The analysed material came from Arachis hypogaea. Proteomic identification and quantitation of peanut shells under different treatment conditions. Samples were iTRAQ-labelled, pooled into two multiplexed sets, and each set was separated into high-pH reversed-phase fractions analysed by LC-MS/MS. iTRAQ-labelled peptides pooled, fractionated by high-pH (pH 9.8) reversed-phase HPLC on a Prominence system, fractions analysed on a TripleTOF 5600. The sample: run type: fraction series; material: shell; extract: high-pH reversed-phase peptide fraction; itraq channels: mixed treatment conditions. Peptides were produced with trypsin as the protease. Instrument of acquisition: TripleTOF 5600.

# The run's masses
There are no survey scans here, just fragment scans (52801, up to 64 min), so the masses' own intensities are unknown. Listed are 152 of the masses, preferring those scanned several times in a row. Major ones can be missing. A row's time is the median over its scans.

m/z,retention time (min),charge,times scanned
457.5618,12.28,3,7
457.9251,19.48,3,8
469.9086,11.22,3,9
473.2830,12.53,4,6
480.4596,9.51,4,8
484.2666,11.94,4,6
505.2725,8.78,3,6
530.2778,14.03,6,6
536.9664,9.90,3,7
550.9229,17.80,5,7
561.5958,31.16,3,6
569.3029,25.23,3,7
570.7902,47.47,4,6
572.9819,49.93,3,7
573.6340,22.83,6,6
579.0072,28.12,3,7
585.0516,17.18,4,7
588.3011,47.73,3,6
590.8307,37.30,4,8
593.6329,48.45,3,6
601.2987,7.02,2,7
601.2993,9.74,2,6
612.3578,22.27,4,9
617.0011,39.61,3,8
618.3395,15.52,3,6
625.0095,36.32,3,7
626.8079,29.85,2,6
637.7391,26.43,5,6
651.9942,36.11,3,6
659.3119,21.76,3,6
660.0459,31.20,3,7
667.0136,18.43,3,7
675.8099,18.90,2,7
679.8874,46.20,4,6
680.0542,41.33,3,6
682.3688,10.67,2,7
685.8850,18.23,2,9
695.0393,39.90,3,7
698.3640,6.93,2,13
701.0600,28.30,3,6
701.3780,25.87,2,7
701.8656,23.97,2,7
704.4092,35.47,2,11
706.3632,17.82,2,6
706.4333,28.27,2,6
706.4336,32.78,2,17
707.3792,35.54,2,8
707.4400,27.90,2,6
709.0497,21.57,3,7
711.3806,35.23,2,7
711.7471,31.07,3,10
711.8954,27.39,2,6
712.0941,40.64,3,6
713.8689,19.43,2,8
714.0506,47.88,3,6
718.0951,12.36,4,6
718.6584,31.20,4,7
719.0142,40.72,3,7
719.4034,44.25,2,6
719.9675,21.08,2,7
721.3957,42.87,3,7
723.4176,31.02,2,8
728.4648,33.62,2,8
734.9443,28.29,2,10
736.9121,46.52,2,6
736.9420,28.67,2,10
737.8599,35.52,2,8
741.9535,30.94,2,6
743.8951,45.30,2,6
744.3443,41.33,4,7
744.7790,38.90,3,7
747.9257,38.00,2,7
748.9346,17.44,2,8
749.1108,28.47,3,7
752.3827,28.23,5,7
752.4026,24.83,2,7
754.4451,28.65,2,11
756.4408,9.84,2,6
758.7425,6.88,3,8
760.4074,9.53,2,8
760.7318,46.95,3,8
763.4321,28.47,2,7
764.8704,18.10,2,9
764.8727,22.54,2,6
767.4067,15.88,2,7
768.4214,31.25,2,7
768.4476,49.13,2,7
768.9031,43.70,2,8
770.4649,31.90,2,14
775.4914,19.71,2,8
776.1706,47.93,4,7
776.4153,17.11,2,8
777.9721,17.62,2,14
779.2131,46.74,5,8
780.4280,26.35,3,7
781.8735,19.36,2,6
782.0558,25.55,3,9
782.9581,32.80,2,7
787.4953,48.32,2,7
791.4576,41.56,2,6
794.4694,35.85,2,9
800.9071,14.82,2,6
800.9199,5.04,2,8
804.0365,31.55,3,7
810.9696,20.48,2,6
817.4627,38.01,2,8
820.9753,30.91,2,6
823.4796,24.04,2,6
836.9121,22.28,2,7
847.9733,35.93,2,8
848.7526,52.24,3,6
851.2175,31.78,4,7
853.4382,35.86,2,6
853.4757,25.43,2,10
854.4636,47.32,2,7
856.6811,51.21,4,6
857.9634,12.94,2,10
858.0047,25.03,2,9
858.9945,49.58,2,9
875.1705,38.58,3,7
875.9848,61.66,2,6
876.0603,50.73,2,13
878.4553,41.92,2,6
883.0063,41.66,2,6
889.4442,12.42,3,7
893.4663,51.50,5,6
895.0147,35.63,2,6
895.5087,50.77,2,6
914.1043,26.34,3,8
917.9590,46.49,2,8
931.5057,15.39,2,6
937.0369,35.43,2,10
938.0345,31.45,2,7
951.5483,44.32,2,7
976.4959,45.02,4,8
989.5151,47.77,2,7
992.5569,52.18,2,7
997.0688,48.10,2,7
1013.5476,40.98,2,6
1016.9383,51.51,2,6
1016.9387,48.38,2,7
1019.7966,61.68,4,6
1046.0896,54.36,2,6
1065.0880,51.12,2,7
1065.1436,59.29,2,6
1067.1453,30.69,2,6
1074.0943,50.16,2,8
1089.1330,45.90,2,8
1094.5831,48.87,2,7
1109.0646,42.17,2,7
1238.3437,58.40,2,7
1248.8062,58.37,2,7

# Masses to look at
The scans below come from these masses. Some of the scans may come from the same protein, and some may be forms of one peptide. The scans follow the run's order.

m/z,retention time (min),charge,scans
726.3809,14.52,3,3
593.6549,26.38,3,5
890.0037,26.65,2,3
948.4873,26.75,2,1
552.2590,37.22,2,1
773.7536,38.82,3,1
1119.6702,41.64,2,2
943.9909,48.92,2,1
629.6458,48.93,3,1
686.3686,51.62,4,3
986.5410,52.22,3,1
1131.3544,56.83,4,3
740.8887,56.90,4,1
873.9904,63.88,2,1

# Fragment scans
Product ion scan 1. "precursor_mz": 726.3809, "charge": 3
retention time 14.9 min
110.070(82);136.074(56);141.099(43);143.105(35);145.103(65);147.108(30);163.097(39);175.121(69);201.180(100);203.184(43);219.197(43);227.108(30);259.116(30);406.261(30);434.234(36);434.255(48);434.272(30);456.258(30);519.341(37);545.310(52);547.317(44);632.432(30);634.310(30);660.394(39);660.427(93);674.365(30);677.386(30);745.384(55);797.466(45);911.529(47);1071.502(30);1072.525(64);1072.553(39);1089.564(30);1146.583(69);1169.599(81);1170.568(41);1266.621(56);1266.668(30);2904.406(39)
Leading candidate: [iTRAQ8plex]-ELIHNPPPTEAEVEAAR
P(correct): 99%
From: a variant or close relative of asparagine--tRNA ligase (Ahy_B05g074639, A0A444YZE4)
Ions assigned: imm. H = 110.070 | y1 = 175.121 | a1 = 406.261 | b1 = 434.255 | b5(2+) = 456.258 | a2 = 519.341 | y5 = 545.310 | a3 = 632.432 | b3 = 660.427 | y7 = 745.384 | b4 = 797.466 | b5 = 911.529 | y10 = 1072.525 | y11 = 1169.599 | y12 = 1266.621

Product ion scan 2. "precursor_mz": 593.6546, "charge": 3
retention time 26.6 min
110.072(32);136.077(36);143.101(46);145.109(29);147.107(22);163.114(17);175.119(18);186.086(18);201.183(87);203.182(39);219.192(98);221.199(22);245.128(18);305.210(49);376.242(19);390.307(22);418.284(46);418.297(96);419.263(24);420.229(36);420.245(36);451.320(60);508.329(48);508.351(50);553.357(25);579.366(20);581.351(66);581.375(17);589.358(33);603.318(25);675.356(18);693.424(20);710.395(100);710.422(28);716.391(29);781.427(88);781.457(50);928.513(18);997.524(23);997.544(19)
Leading candidate: [iTRAQ8plex]-LYEAFSANAGK[iTRAQ8plex]
P(correct): 99%
From: Allene oxide synthase (Ahy_A10g046823, A0A445B0S3)
Ions assigned: imm. Y = 136.077 | cleaved tag = 305.210 | a1 = 390.307 | b1 = 418.297 | y1 = 451.320 | a2 = 553.357 | y3 = 579.366 | b2 = 581.351 | y4 = 693.424 | b3 = 710.395 | b4 = 781.427 | b5 = 928.513 | b6-H2O = 997.524

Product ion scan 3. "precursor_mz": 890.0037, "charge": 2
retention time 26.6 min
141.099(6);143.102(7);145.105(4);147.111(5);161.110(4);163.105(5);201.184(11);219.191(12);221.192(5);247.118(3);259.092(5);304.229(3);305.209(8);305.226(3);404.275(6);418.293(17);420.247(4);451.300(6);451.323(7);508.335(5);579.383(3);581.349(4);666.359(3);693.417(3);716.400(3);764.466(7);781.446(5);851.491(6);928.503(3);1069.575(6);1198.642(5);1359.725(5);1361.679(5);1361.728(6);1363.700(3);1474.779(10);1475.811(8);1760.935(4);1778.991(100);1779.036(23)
The same neutral mass as scan 2, at another charge and at about the same time. Shared peaks include that scan's b1, b2, b5, y1 and y4.
Leading candidate: [iTRAQ8plex]-LYEAFSANAGK[iTRAQ8plex]
P(correct): 99%
From: Allene oxide synthase (Ahy_A10g046823, A0A445B0S3)
Ions assigned: b1 = 418.293 | y1 = 451.323 | y2 = 508.335 | y3 = 579.383 | b2 = 581.349 | y4 = 693.417 | y5 = 764.466 | b4 = 781.446 | y6 = 851.491 | b5 = 928.503 | y8 = 1069.575 | y9 = 1198.642 | y10 = 1361.679 | p = 1778.991

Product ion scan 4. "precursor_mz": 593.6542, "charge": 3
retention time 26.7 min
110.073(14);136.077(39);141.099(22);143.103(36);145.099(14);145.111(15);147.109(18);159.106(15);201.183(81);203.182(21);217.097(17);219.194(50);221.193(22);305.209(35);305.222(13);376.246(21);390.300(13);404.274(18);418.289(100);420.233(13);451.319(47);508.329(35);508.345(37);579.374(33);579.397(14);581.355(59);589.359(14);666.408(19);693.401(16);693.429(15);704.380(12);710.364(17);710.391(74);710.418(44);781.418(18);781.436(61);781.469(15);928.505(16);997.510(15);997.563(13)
The same precursor as scan 2 and at about the same time. Recurring here: scan 2's b1, b2, b3, b4, b5, y1, y3 and y4.
Leading candidate: [iTRAQ8plex]-LYEAFSANAGK[iTRAQ8plex]
P(correct): 99%
From: Allene oxide synthase (Ahy_A10g046823, A0A445B0S3)
Ions assigned: imm. Y = 136.077 | cleaved tag = 305.209 | a1 = 390.300 | b1 = 418.289 | y1 = 451.319 | y2 = 508.345 | y3 = 579.374 | b2 = 581.355 | y4 = 693.429 | b3 = 710.391 | b4 = 781.436 | b5 = 928.505 | b6-H2O = 997.510

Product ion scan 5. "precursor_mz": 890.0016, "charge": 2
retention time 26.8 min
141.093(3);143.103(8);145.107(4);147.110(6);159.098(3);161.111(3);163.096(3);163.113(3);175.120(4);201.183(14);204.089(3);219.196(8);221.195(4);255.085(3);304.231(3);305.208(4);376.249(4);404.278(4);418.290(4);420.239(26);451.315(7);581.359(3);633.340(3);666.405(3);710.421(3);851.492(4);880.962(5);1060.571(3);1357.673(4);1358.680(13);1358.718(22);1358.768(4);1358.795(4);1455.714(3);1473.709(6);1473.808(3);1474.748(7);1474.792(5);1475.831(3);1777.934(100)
Same precursor as scan 3 and at about the same time. Recurring here: that scan's b1, b2, y1 and y6.
Leading candidate: [iTRAQ8plex]-LYEAFSANAGK[iTRAQ8plex]
P(correct): 90%
From: Allene oxide synthase (Ahy_A10g046823, A0A445B0S3)
Ions assigned: b1 = 418.290 | y1 = 451.315 | b2 = 581.359 | y6 = 851.492

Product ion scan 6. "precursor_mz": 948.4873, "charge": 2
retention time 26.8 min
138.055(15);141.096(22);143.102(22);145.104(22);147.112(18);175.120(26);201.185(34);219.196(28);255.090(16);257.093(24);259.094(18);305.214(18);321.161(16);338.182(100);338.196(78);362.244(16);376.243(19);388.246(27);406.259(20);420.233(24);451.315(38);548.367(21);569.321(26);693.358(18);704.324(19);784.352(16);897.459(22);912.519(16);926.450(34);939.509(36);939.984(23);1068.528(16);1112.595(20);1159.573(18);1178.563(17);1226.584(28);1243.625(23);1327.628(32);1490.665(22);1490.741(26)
Leading candidate: [iTRAQ8plex]-TYTSAGNLMSLDYR
P(correct): 99%
From: Amine oxidase domain-containing protein (Ahy_A03g014103, A0A445DX77)
Ions assigned: y1 = 175.120 | cleaved tag = 305.214 | y2-NH3 = 321.161 | y2 = 338.182 | b1 = 406.259 | b2 = 569.321 | y6 = 784.352 | y7 = 897.459 | y9 = 1068.528 | b8 = 1112.595 | y11 = 1226.584 | b9 = 1243.625 | y12 = 1327.628 | y13 = 1490.665

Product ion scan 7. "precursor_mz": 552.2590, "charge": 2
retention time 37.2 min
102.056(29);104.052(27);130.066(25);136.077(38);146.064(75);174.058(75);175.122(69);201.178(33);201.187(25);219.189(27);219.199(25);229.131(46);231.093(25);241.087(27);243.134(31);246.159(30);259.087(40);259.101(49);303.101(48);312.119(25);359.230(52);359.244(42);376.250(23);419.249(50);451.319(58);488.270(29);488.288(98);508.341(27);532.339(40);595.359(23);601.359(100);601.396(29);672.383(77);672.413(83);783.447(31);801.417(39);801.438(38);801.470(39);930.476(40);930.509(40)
Leading candidate: [Acetyl]-MEEAIELAR
P(correct): 50%
Alternatives: [Acetyl]-MEEALELAR 50%
I/L variants: identical fragment masses.
From: TOG domain-containing protein (Ahy_B06g081942, A0A444YMG4)
Ions assigned (first sequence): imm. E = 102.056 | imm. M = 104.052 | a1 = 146.064 | b1 = 174.058 | y1 = 175.122 | y2-NH3 = 229.131 | internal IE = 243.134 | y2 = 246.159 | b2 = 303.101 | y3 = 359.244 | y4 = 488.288 | y5 = 601.359 | y6 = 672.413 | y7-H2O = 783.447 | y7 = 801.438 | y8 = 930.476

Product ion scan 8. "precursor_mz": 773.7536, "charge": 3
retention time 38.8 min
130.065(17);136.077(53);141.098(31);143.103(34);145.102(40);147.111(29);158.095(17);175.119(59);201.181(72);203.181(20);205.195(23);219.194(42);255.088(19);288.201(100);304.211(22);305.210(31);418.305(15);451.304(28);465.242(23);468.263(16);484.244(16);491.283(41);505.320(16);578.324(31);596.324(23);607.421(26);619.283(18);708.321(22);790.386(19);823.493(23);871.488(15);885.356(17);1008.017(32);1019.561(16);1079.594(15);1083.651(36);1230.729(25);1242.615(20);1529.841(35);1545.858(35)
Leading candidate: [iTRAQ8plex]-WSPDGELFFITDRK[iTRAQ8plex]
P(correct): 99%
From: Peptidase S9 prolyl oligopeptidase catalytic domain-containing protein (Ahy_B01g052354, A0A445APC2)
Ions assigned: y2(2+) = 304.211 | cleaved tag = 305.210 | b1 = 491.283 | b2 = 578.324 | y2 = 607.421 | y4 = 823.493 | y12(2+) = 871.488 | y6 = 1083.651 | y7 = 1230.729 | y10 = 1529.841

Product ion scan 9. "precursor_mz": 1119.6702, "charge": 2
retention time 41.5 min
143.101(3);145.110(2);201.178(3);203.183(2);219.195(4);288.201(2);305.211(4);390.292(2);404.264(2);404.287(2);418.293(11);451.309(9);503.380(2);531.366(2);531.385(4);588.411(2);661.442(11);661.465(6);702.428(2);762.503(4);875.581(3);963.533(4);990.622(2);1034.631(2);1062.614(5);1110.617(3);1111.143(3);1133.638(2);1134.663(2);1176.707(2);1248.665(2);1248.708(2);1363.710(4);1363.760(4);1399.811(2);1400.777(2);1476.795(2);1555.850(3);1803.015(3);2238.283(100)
Leading candidate: [iTRAQ8plex]-LIGNFNVADDITPIK[iTRAQ8plex]
P(correct): 99%
From: Peptidase S9 prolyl oligopeptidase catalytic domain-containing protein (Ahy_B01g052354, A0A445APC2)
Ions assigned: cleaved tag = 305.211 | b1 = 418.293 | y1 = 451.309 | a2 = 503.380 | b2 = 531.385 | b3 = 588.411 | y3 = 661.465 | y4 = 762.503 | y5 = 875.581 | y6 = 990.622 | a7 = 1034.631 | b7 = 1062.614 | p-NH3(2+) = 1111.143 | b9 = 1248.708 | b10 = 1363.710 | b11 = 1476.795 | y14-H2O = 1803.015 | p = 2238.283

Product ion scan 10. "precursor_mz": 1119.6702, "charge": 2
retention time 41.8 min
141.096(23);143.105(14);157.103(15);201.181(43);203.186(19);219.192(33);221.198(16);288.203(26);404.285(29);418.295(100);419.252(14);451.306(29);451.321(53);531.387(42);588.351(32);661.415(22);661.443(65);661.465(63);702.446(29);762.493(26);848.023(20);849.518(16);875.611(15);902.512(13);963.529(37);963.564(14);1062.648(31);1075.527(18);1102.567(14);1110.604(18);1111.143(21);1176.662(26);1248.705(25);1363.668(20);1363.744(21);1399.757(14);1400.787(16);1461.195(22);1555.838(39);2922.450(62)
The same precursor as scan 9 and at about the same time. Recurring here: that scan's b1, b2, b9, y1, y3 and y4.
Leading candidate: [iTRAQ8plex]-LIGNFNVADDITPIK[iTRAQ8plex]
P(correct): 99%
From: Peptidase S9 prolyl oligopeptidase catalytic domain-containing protein (Ahy_B01g052354, A0A445APC2)
Ions assigned: b1 = 418.295 | y1 = 451.321 | b2 = 531.387 | y3 = 661.465 | b4 = 702.446 | y4 = 762.493 | b5 = 849.518 | y14-NH3(2+) = 902.512 | b6 = 963.564 | b7 = 1062.648 | p-NH3(2+) = 1111.143 | y8 = 1176.662 | b9 = 1248.705 | b10 = 1363.744

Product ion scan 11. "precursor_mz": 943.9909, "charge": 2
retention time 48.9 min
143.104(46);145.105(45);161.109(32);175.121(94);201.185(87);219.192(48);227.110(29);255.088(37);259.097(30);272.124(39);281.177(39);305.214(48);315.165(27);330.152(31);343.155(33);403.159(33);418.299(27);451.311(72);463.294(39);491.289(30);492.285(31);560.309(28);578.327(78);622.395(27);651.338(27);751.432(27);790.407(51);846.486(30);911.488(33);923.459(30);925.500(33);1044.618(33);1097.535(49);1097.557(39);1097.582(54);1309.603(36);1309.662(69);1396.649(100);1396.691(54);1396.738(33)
Against scan 8, the neutral mass is about 432.27 Da lighter. The peaks in common include scan 8's b1 and b2. Moved by the same mass: that scan's y10 to 1097.557 (y9 here).
Leading candidate: [iTRAQ8plex]-WSPDGELFFITDR
P(correct): 99%
From: Peptidase S9 prolyl oligopeptidase catalytic domain-containing protein (Ahy_B01g052354, A0A445APC2)
Ions assigned: y1 = 175.121 | cleaved tag = 305.214 | a1 = 463.294 | b1 = 491.289 | b2-H2O = 560.309 | b2 = 578.327 | y5 = 651.338 | b4 = 790.407 | y7 = 911.488 | y9 = 1097.557 | y11 = 1309.662 | y12 = 1396.691

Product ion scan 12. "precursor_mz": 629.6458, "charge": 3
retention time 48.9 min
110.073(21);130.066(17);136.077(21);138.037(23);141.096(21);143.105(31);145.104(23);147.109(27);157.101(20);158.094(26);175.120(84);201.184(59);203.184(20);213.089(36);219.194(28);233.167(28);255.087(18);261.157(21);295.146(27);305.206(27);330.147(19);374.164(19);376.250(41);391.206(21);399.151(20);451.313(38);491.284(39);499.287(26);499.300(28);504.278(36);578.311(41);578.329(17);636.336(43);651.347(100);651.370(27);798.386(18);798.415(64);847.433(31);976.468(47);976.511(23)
Same neutral mass as scan 11, in a different charge state and at about the same time. The peaks in common include that scan's b1, b2, y1 and y5.
Leading candidate: [iTRAQ8plex]-WSPDGELFFITDR
P(correct): 99%
From: Peptidase S9 prolyl oligopeptidase catalytic domain-containing protein (Ahy_B01g052354, A0A445APC2)
Ions assigned: y1-NH3 = 158.094 | y1 = 175.120 | y3-NH3 = 374.164 | internal PDGE = 399.151 | b1 = 491.284 | y4 = 504.278 | b2 = 578.329 | y5 = 651.347 | y6 = 798.415 | b5 = 847.433 | b6 = 976.468

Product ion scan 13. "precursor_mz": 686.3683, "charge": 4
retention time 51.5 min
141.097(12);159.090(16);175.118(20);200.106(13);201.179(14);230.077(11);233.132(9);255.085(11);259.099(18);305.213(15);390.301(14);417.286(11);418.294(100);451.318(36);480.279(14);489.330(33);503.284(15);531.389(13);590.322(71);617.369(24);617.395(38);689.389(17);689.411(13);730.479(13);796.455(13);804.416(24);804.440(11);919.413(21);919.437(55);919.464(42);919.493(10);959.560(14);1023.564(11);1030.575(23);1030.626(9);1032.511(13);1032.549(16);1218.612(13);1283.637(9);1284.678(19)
Leading candidate: [iTRAQ8plex]-LLPAWDTSTGIPYNIINLSHGR
P(correct): 60%
Alternatives: another sequence or form 40%
From: alpha-1,2-Mannosidase (Ahy_B09g094589, A0A444XBN3), if the peptide is right
Ions assigned: imm. W = 159.090 | y1 = 175.118 | cleaved tag = 305.213 | a1 = 390.301 | b1 = 418.294 | y9-H2O(2+) = 503.284 | y9 = 1023.564 | b21(2+) = 1284.678

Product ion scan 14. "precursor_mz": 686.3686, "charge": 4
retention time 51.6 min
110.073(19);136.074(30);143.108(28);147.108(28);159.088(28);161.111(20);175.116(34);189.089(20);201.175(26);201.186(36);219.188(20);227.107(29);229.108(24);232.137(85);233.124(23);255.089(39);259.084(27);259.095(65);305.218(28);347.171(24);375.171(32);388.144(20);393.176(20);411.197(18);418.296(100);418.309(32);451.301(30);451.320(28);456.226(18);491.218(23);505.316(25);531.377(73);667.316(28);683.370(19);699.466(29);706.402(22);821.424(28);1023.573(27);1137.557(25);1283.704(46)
Leading candidate: [iTRAQ8plex]-LLPAWDTSTGIPYNIINLSHGR
P(correct): 90%
From: alpha-1,2-Mannosidase (Ahy_B09g094589, A0A444XBN3)
Ions assigned: imm. H = 110.073 | imm. Y = 136.074 | imm. W = 159.088 | y1 = 175.116 | y2 = 232.137 | b1 = 418.296 | y4 = 456.226 | b2 = 531.377 | y6 = 683.370 | b4 = 699.466 | y15(2+) = 821.424 | y9 = 1023.573 | y11 = 1283.704

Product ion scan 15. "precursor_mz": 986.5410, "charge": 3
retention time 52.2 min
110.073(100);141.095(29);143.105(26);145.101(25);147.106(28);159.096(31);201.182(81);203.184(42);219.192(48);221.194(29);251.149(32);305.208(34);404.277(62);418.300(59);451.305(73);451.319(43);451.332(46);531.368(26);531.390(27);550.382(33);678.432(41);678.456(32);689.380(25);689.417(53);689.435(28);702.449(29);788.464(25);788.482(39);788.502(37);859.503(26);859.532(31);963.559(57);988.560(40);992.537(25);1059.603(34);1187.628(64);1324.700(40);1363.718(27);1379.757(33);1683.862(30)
Leading candidate: [iTRAQ8plex]-LIGNFNVADDITPIK[iTRAQ8plex]IDNFDN at M+1
P(correct): 85%
Alternatives: another sequence or form 15%
From: Peptidase S9 prolyl oligopeptidase catalytic domain-containing protein (Ahy_B01g052354, A0A445APC2)
Ions assigned: b1 = 418.300 | b2 = 531.390 | b4 = 702.449 | b6 = 963.559 | b10 = 1363.718 | y9 = 1379.757

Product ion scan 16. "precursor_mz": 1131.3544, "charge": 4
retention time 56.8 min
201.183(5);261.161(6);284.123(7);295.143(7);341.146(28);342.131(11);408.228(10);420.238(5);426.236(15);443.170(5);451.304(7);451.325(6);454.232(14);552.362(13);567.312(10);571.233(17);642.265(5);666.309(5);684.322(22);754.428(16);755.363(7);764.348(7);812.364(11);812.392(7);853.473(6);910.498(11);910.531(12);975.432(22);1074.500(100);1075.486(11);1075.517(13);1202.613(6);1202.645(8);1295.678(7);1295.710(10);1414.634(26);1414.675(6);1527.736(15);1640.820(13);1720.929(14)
Leading candidate: [iTRAQ8plex]-DYNDYVPADGIIFFIAPEDTQIPAGSIGGGTLGVSDTK[iTRAQ8plex]
P(correct): 90%
From: Legume lectin domain-containing protein (Ahy_A09g041436, A0A445BCS4)
Ions assigned: internal IF = 261.161 | internal PAD = 284.123 | internal FF = 295.143 | internal PADG = 341.146 | internal PED = 342.131 | internal IFF = 408.228 | b1 = 420.238 | internal PAGSI = 426.236 | y1 = 451.325 | y2 = 552.362 | internal PADGII = 567.312 | internal PEDTQ = 571.233 | y4 = 754.428 | b4 = 812.364 | y6 = 910.531 | b5 = 975.432 | b6 = 1074.500 | y22(2+) = 1202.613 | y11 = 1295.710 | b10 = 1414.634 | b11 = 1527.736 | b12 = 1640.820 | y16 = 1720.929

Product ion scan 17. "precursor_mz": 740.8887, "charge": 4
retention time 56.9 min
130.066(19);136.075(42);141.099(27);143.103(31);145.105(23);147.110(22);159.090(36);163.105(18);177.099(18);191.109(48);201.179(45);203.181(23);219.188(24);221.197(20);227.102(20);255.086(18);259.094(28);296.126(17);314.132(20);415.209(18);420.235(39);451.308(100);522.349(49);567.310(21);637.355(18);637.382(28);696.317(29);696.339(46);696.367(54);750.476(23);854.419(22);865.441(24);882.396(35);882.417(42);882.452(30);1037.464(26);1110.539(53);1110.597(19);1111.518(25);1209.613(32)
Leading candidate: [iTRAQ8plex]-DFEWIDVFGAAPESATGLLN[Deamidated]AK[iTRAQ8plex]
P(correct): 90%
From: Phospholipase A1 (Ahy_B03g066632, A0A445A4R0)
Ions assigned: imm. W = 159.090 | internal PES-H2O = 296.126 | internal PES = 314.132 | b1 = 420.235 | y2 = 522.349 | b2 = 567.310 | y3 = 637.382 | b3 = 696.339 | y4 = 750.476 | b4 = 882.417 | b6 = 1110.539 | b7 = 1209.613

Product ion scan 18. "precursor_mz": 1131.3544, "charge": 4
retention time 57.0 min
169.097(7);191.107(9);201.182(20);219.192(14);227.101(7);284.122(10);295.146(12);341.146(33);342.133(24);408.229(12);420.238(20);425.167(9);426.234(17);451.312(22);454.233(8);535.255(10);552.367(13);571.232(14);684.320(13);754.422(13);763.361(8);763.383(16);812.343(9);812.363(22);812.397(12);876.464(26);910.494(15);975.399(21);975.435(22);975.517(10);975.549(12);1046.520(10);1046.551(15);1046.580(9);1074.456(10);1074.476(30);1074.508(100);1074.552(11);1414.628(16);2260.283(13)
Same precursor as scan 16 and at about the same time. The peaks in common include that scan's b1, b4, b5, b6, b10, y2 and y4.
Leading candidate: [iTRAQ8plex]-DYNDYVPADGIIFFIAPEDTQIPAGSIGGGTLGVSDTK[iTRAQ8plex]
P(correct): 60%
Alternatives: another sequence or form 40%
From: Legume lectin domain-containing protein (Ahy_A09g041436, A0A445BCS4), if the peptide is right
Ions assigned: internal PAD = 284.122 | internal PADG = 341.146 | internal IFF = 408.229 | b1 = 420.238 | internal PAGSI = 426.234 | y1 = 451.312 | y2 = 552.367 | internal PEDTQ = 571.232 | internal PEDTQI = 684.320 | y4 = 754.422 | b4 = 812.363 | b5 = 975.435 | b6 = 1074.508 | b10 = 1414.628

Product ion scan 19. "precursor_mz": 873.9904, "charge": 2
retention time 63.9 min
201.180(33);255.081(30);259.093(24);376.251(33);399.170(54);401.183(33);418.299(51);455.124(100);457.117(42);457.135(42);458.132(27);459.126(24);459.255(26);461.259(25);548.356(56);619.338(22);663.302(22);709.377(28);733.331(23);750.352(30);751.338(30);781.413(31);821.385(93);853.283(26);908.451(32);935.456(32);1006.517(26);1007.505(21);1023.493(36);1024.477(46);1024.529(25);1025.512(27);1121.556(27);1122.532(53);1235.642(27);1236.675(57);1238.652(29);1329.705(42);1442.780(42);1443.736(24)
Leading candidate: [iTRAQ8plex]-IFNYIEDFLIR
P(correct): 60%
Alternatives: another sequence or form 40%
From: Allene oxide synthase (Ahy_A10g046823, A0A445B0S3), if the peptide is right
Ions assigned: b1 = 418.299 | y4 = 548.356 | y10 = 1329.705 | b9-NH3 = 1442.780

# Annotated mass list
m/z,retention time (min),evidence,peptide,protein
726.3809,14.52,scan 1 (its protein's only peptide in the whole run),[iTRAQ8plex]-ELIHNPPPTEAEVEAAR,a variant or close relative of asparagine--tRNA ligase (A0A444YZE4) (rests on one peptide)
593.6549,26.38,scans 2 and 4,[iTRAQ8plex]-LYEAFSANAGK[iTRAQ8plex],Allene oxide synthase (A0A445B0S3)
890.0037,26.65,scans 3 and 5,[iTRAQ8plex]-LYEAFSANAGK[iTRAQ8plex],Allene oxide synthase (A0A445B0S3)
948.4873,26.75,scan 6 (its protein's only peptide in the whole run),[iTRAQ8plex]-TYTSAGNLMSLDYR,Amine oxidase domain-containing protein (A0A445DX77) (rests on one peptide)
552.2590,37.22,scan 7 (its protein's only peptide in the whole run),[Acetyl]-MEEAIELAR (I or L uncertain),TOG domain-containing protein (A0A444YMG4) (rests on one peptide)
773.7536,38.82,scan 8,[iTRAQ8plex]-WSPDGELFFITDRK[iTRAQ8plex],Peptidase S9 prolyl oligopeptidase catalytic domain-containing protein (A0A445APC2)
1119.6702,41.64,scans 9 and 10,[iTRAQ8plex]-LIGNFNVADDITPIK[iTRAQ8plex],Peptidase S9 prolyl oligopeptidase catalytic domain-containing protein (A0A445APC2)
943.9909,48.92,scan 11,[iTRAQ8plex]-WSPDGELFFITDR,Peptidase S9 prolyl oligopeptidase catalytic domain-containing protein (A0A445APC2)
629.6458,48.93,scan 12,[iTRAQ8plex]-WSPDGELFFITDR,Peptidase S9 prolyl oligopeptidase catalytic domain-containing protein (A0A445APC2)
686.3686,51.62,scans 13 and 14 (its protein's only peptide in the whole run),[iTRAQ8plex]-LLPAWDTSTGIPYNIINLSHGR,"alpha-1,2-Mannosidase (A0A444XBN3) (rests on one peptide)"
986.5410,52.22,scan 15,[iTRAQ8plex]-LIGNFNVADDITPIK[iTRAQ8plex]IDNFDN at M+1,Peptidase S9 prolyl oligopeptidase catalytic domain-containing protein (A0A445APC2)
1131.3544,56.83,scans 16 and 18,[iTRAQ8plex]-DYNDYVPADGIIFFIAPEDTQIPAGSIGGGTLGVSDTK[iTRAQ8plex],Legume lectin domain-containing protein (A0A445BCS4)
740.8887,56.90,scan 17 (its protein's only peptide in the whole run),[iTRAQ8plex]-DFEWIDVFGAAPESATGLLN[Deamidated]AK[iTRAQ8plex],Phospholipase A1 (A0A445A4R0) (rests on one peptide)
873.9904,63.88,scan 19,[iTRAQ8plex]-IFNYIEDFLIR (uncertain),"Allene oxide synthase (A0A445B0S3), if the peptide is right"

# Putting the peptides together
- Scans 8, 9, 10, 11, 12 and 15: 4 peptides of Peptidase S9 prolyl oligopeptidase catalytic domain-containing protein (Ahy_B01g052354, A0A445APC2). These scans cover residues 316-329 and 750-770 of its 770 residues.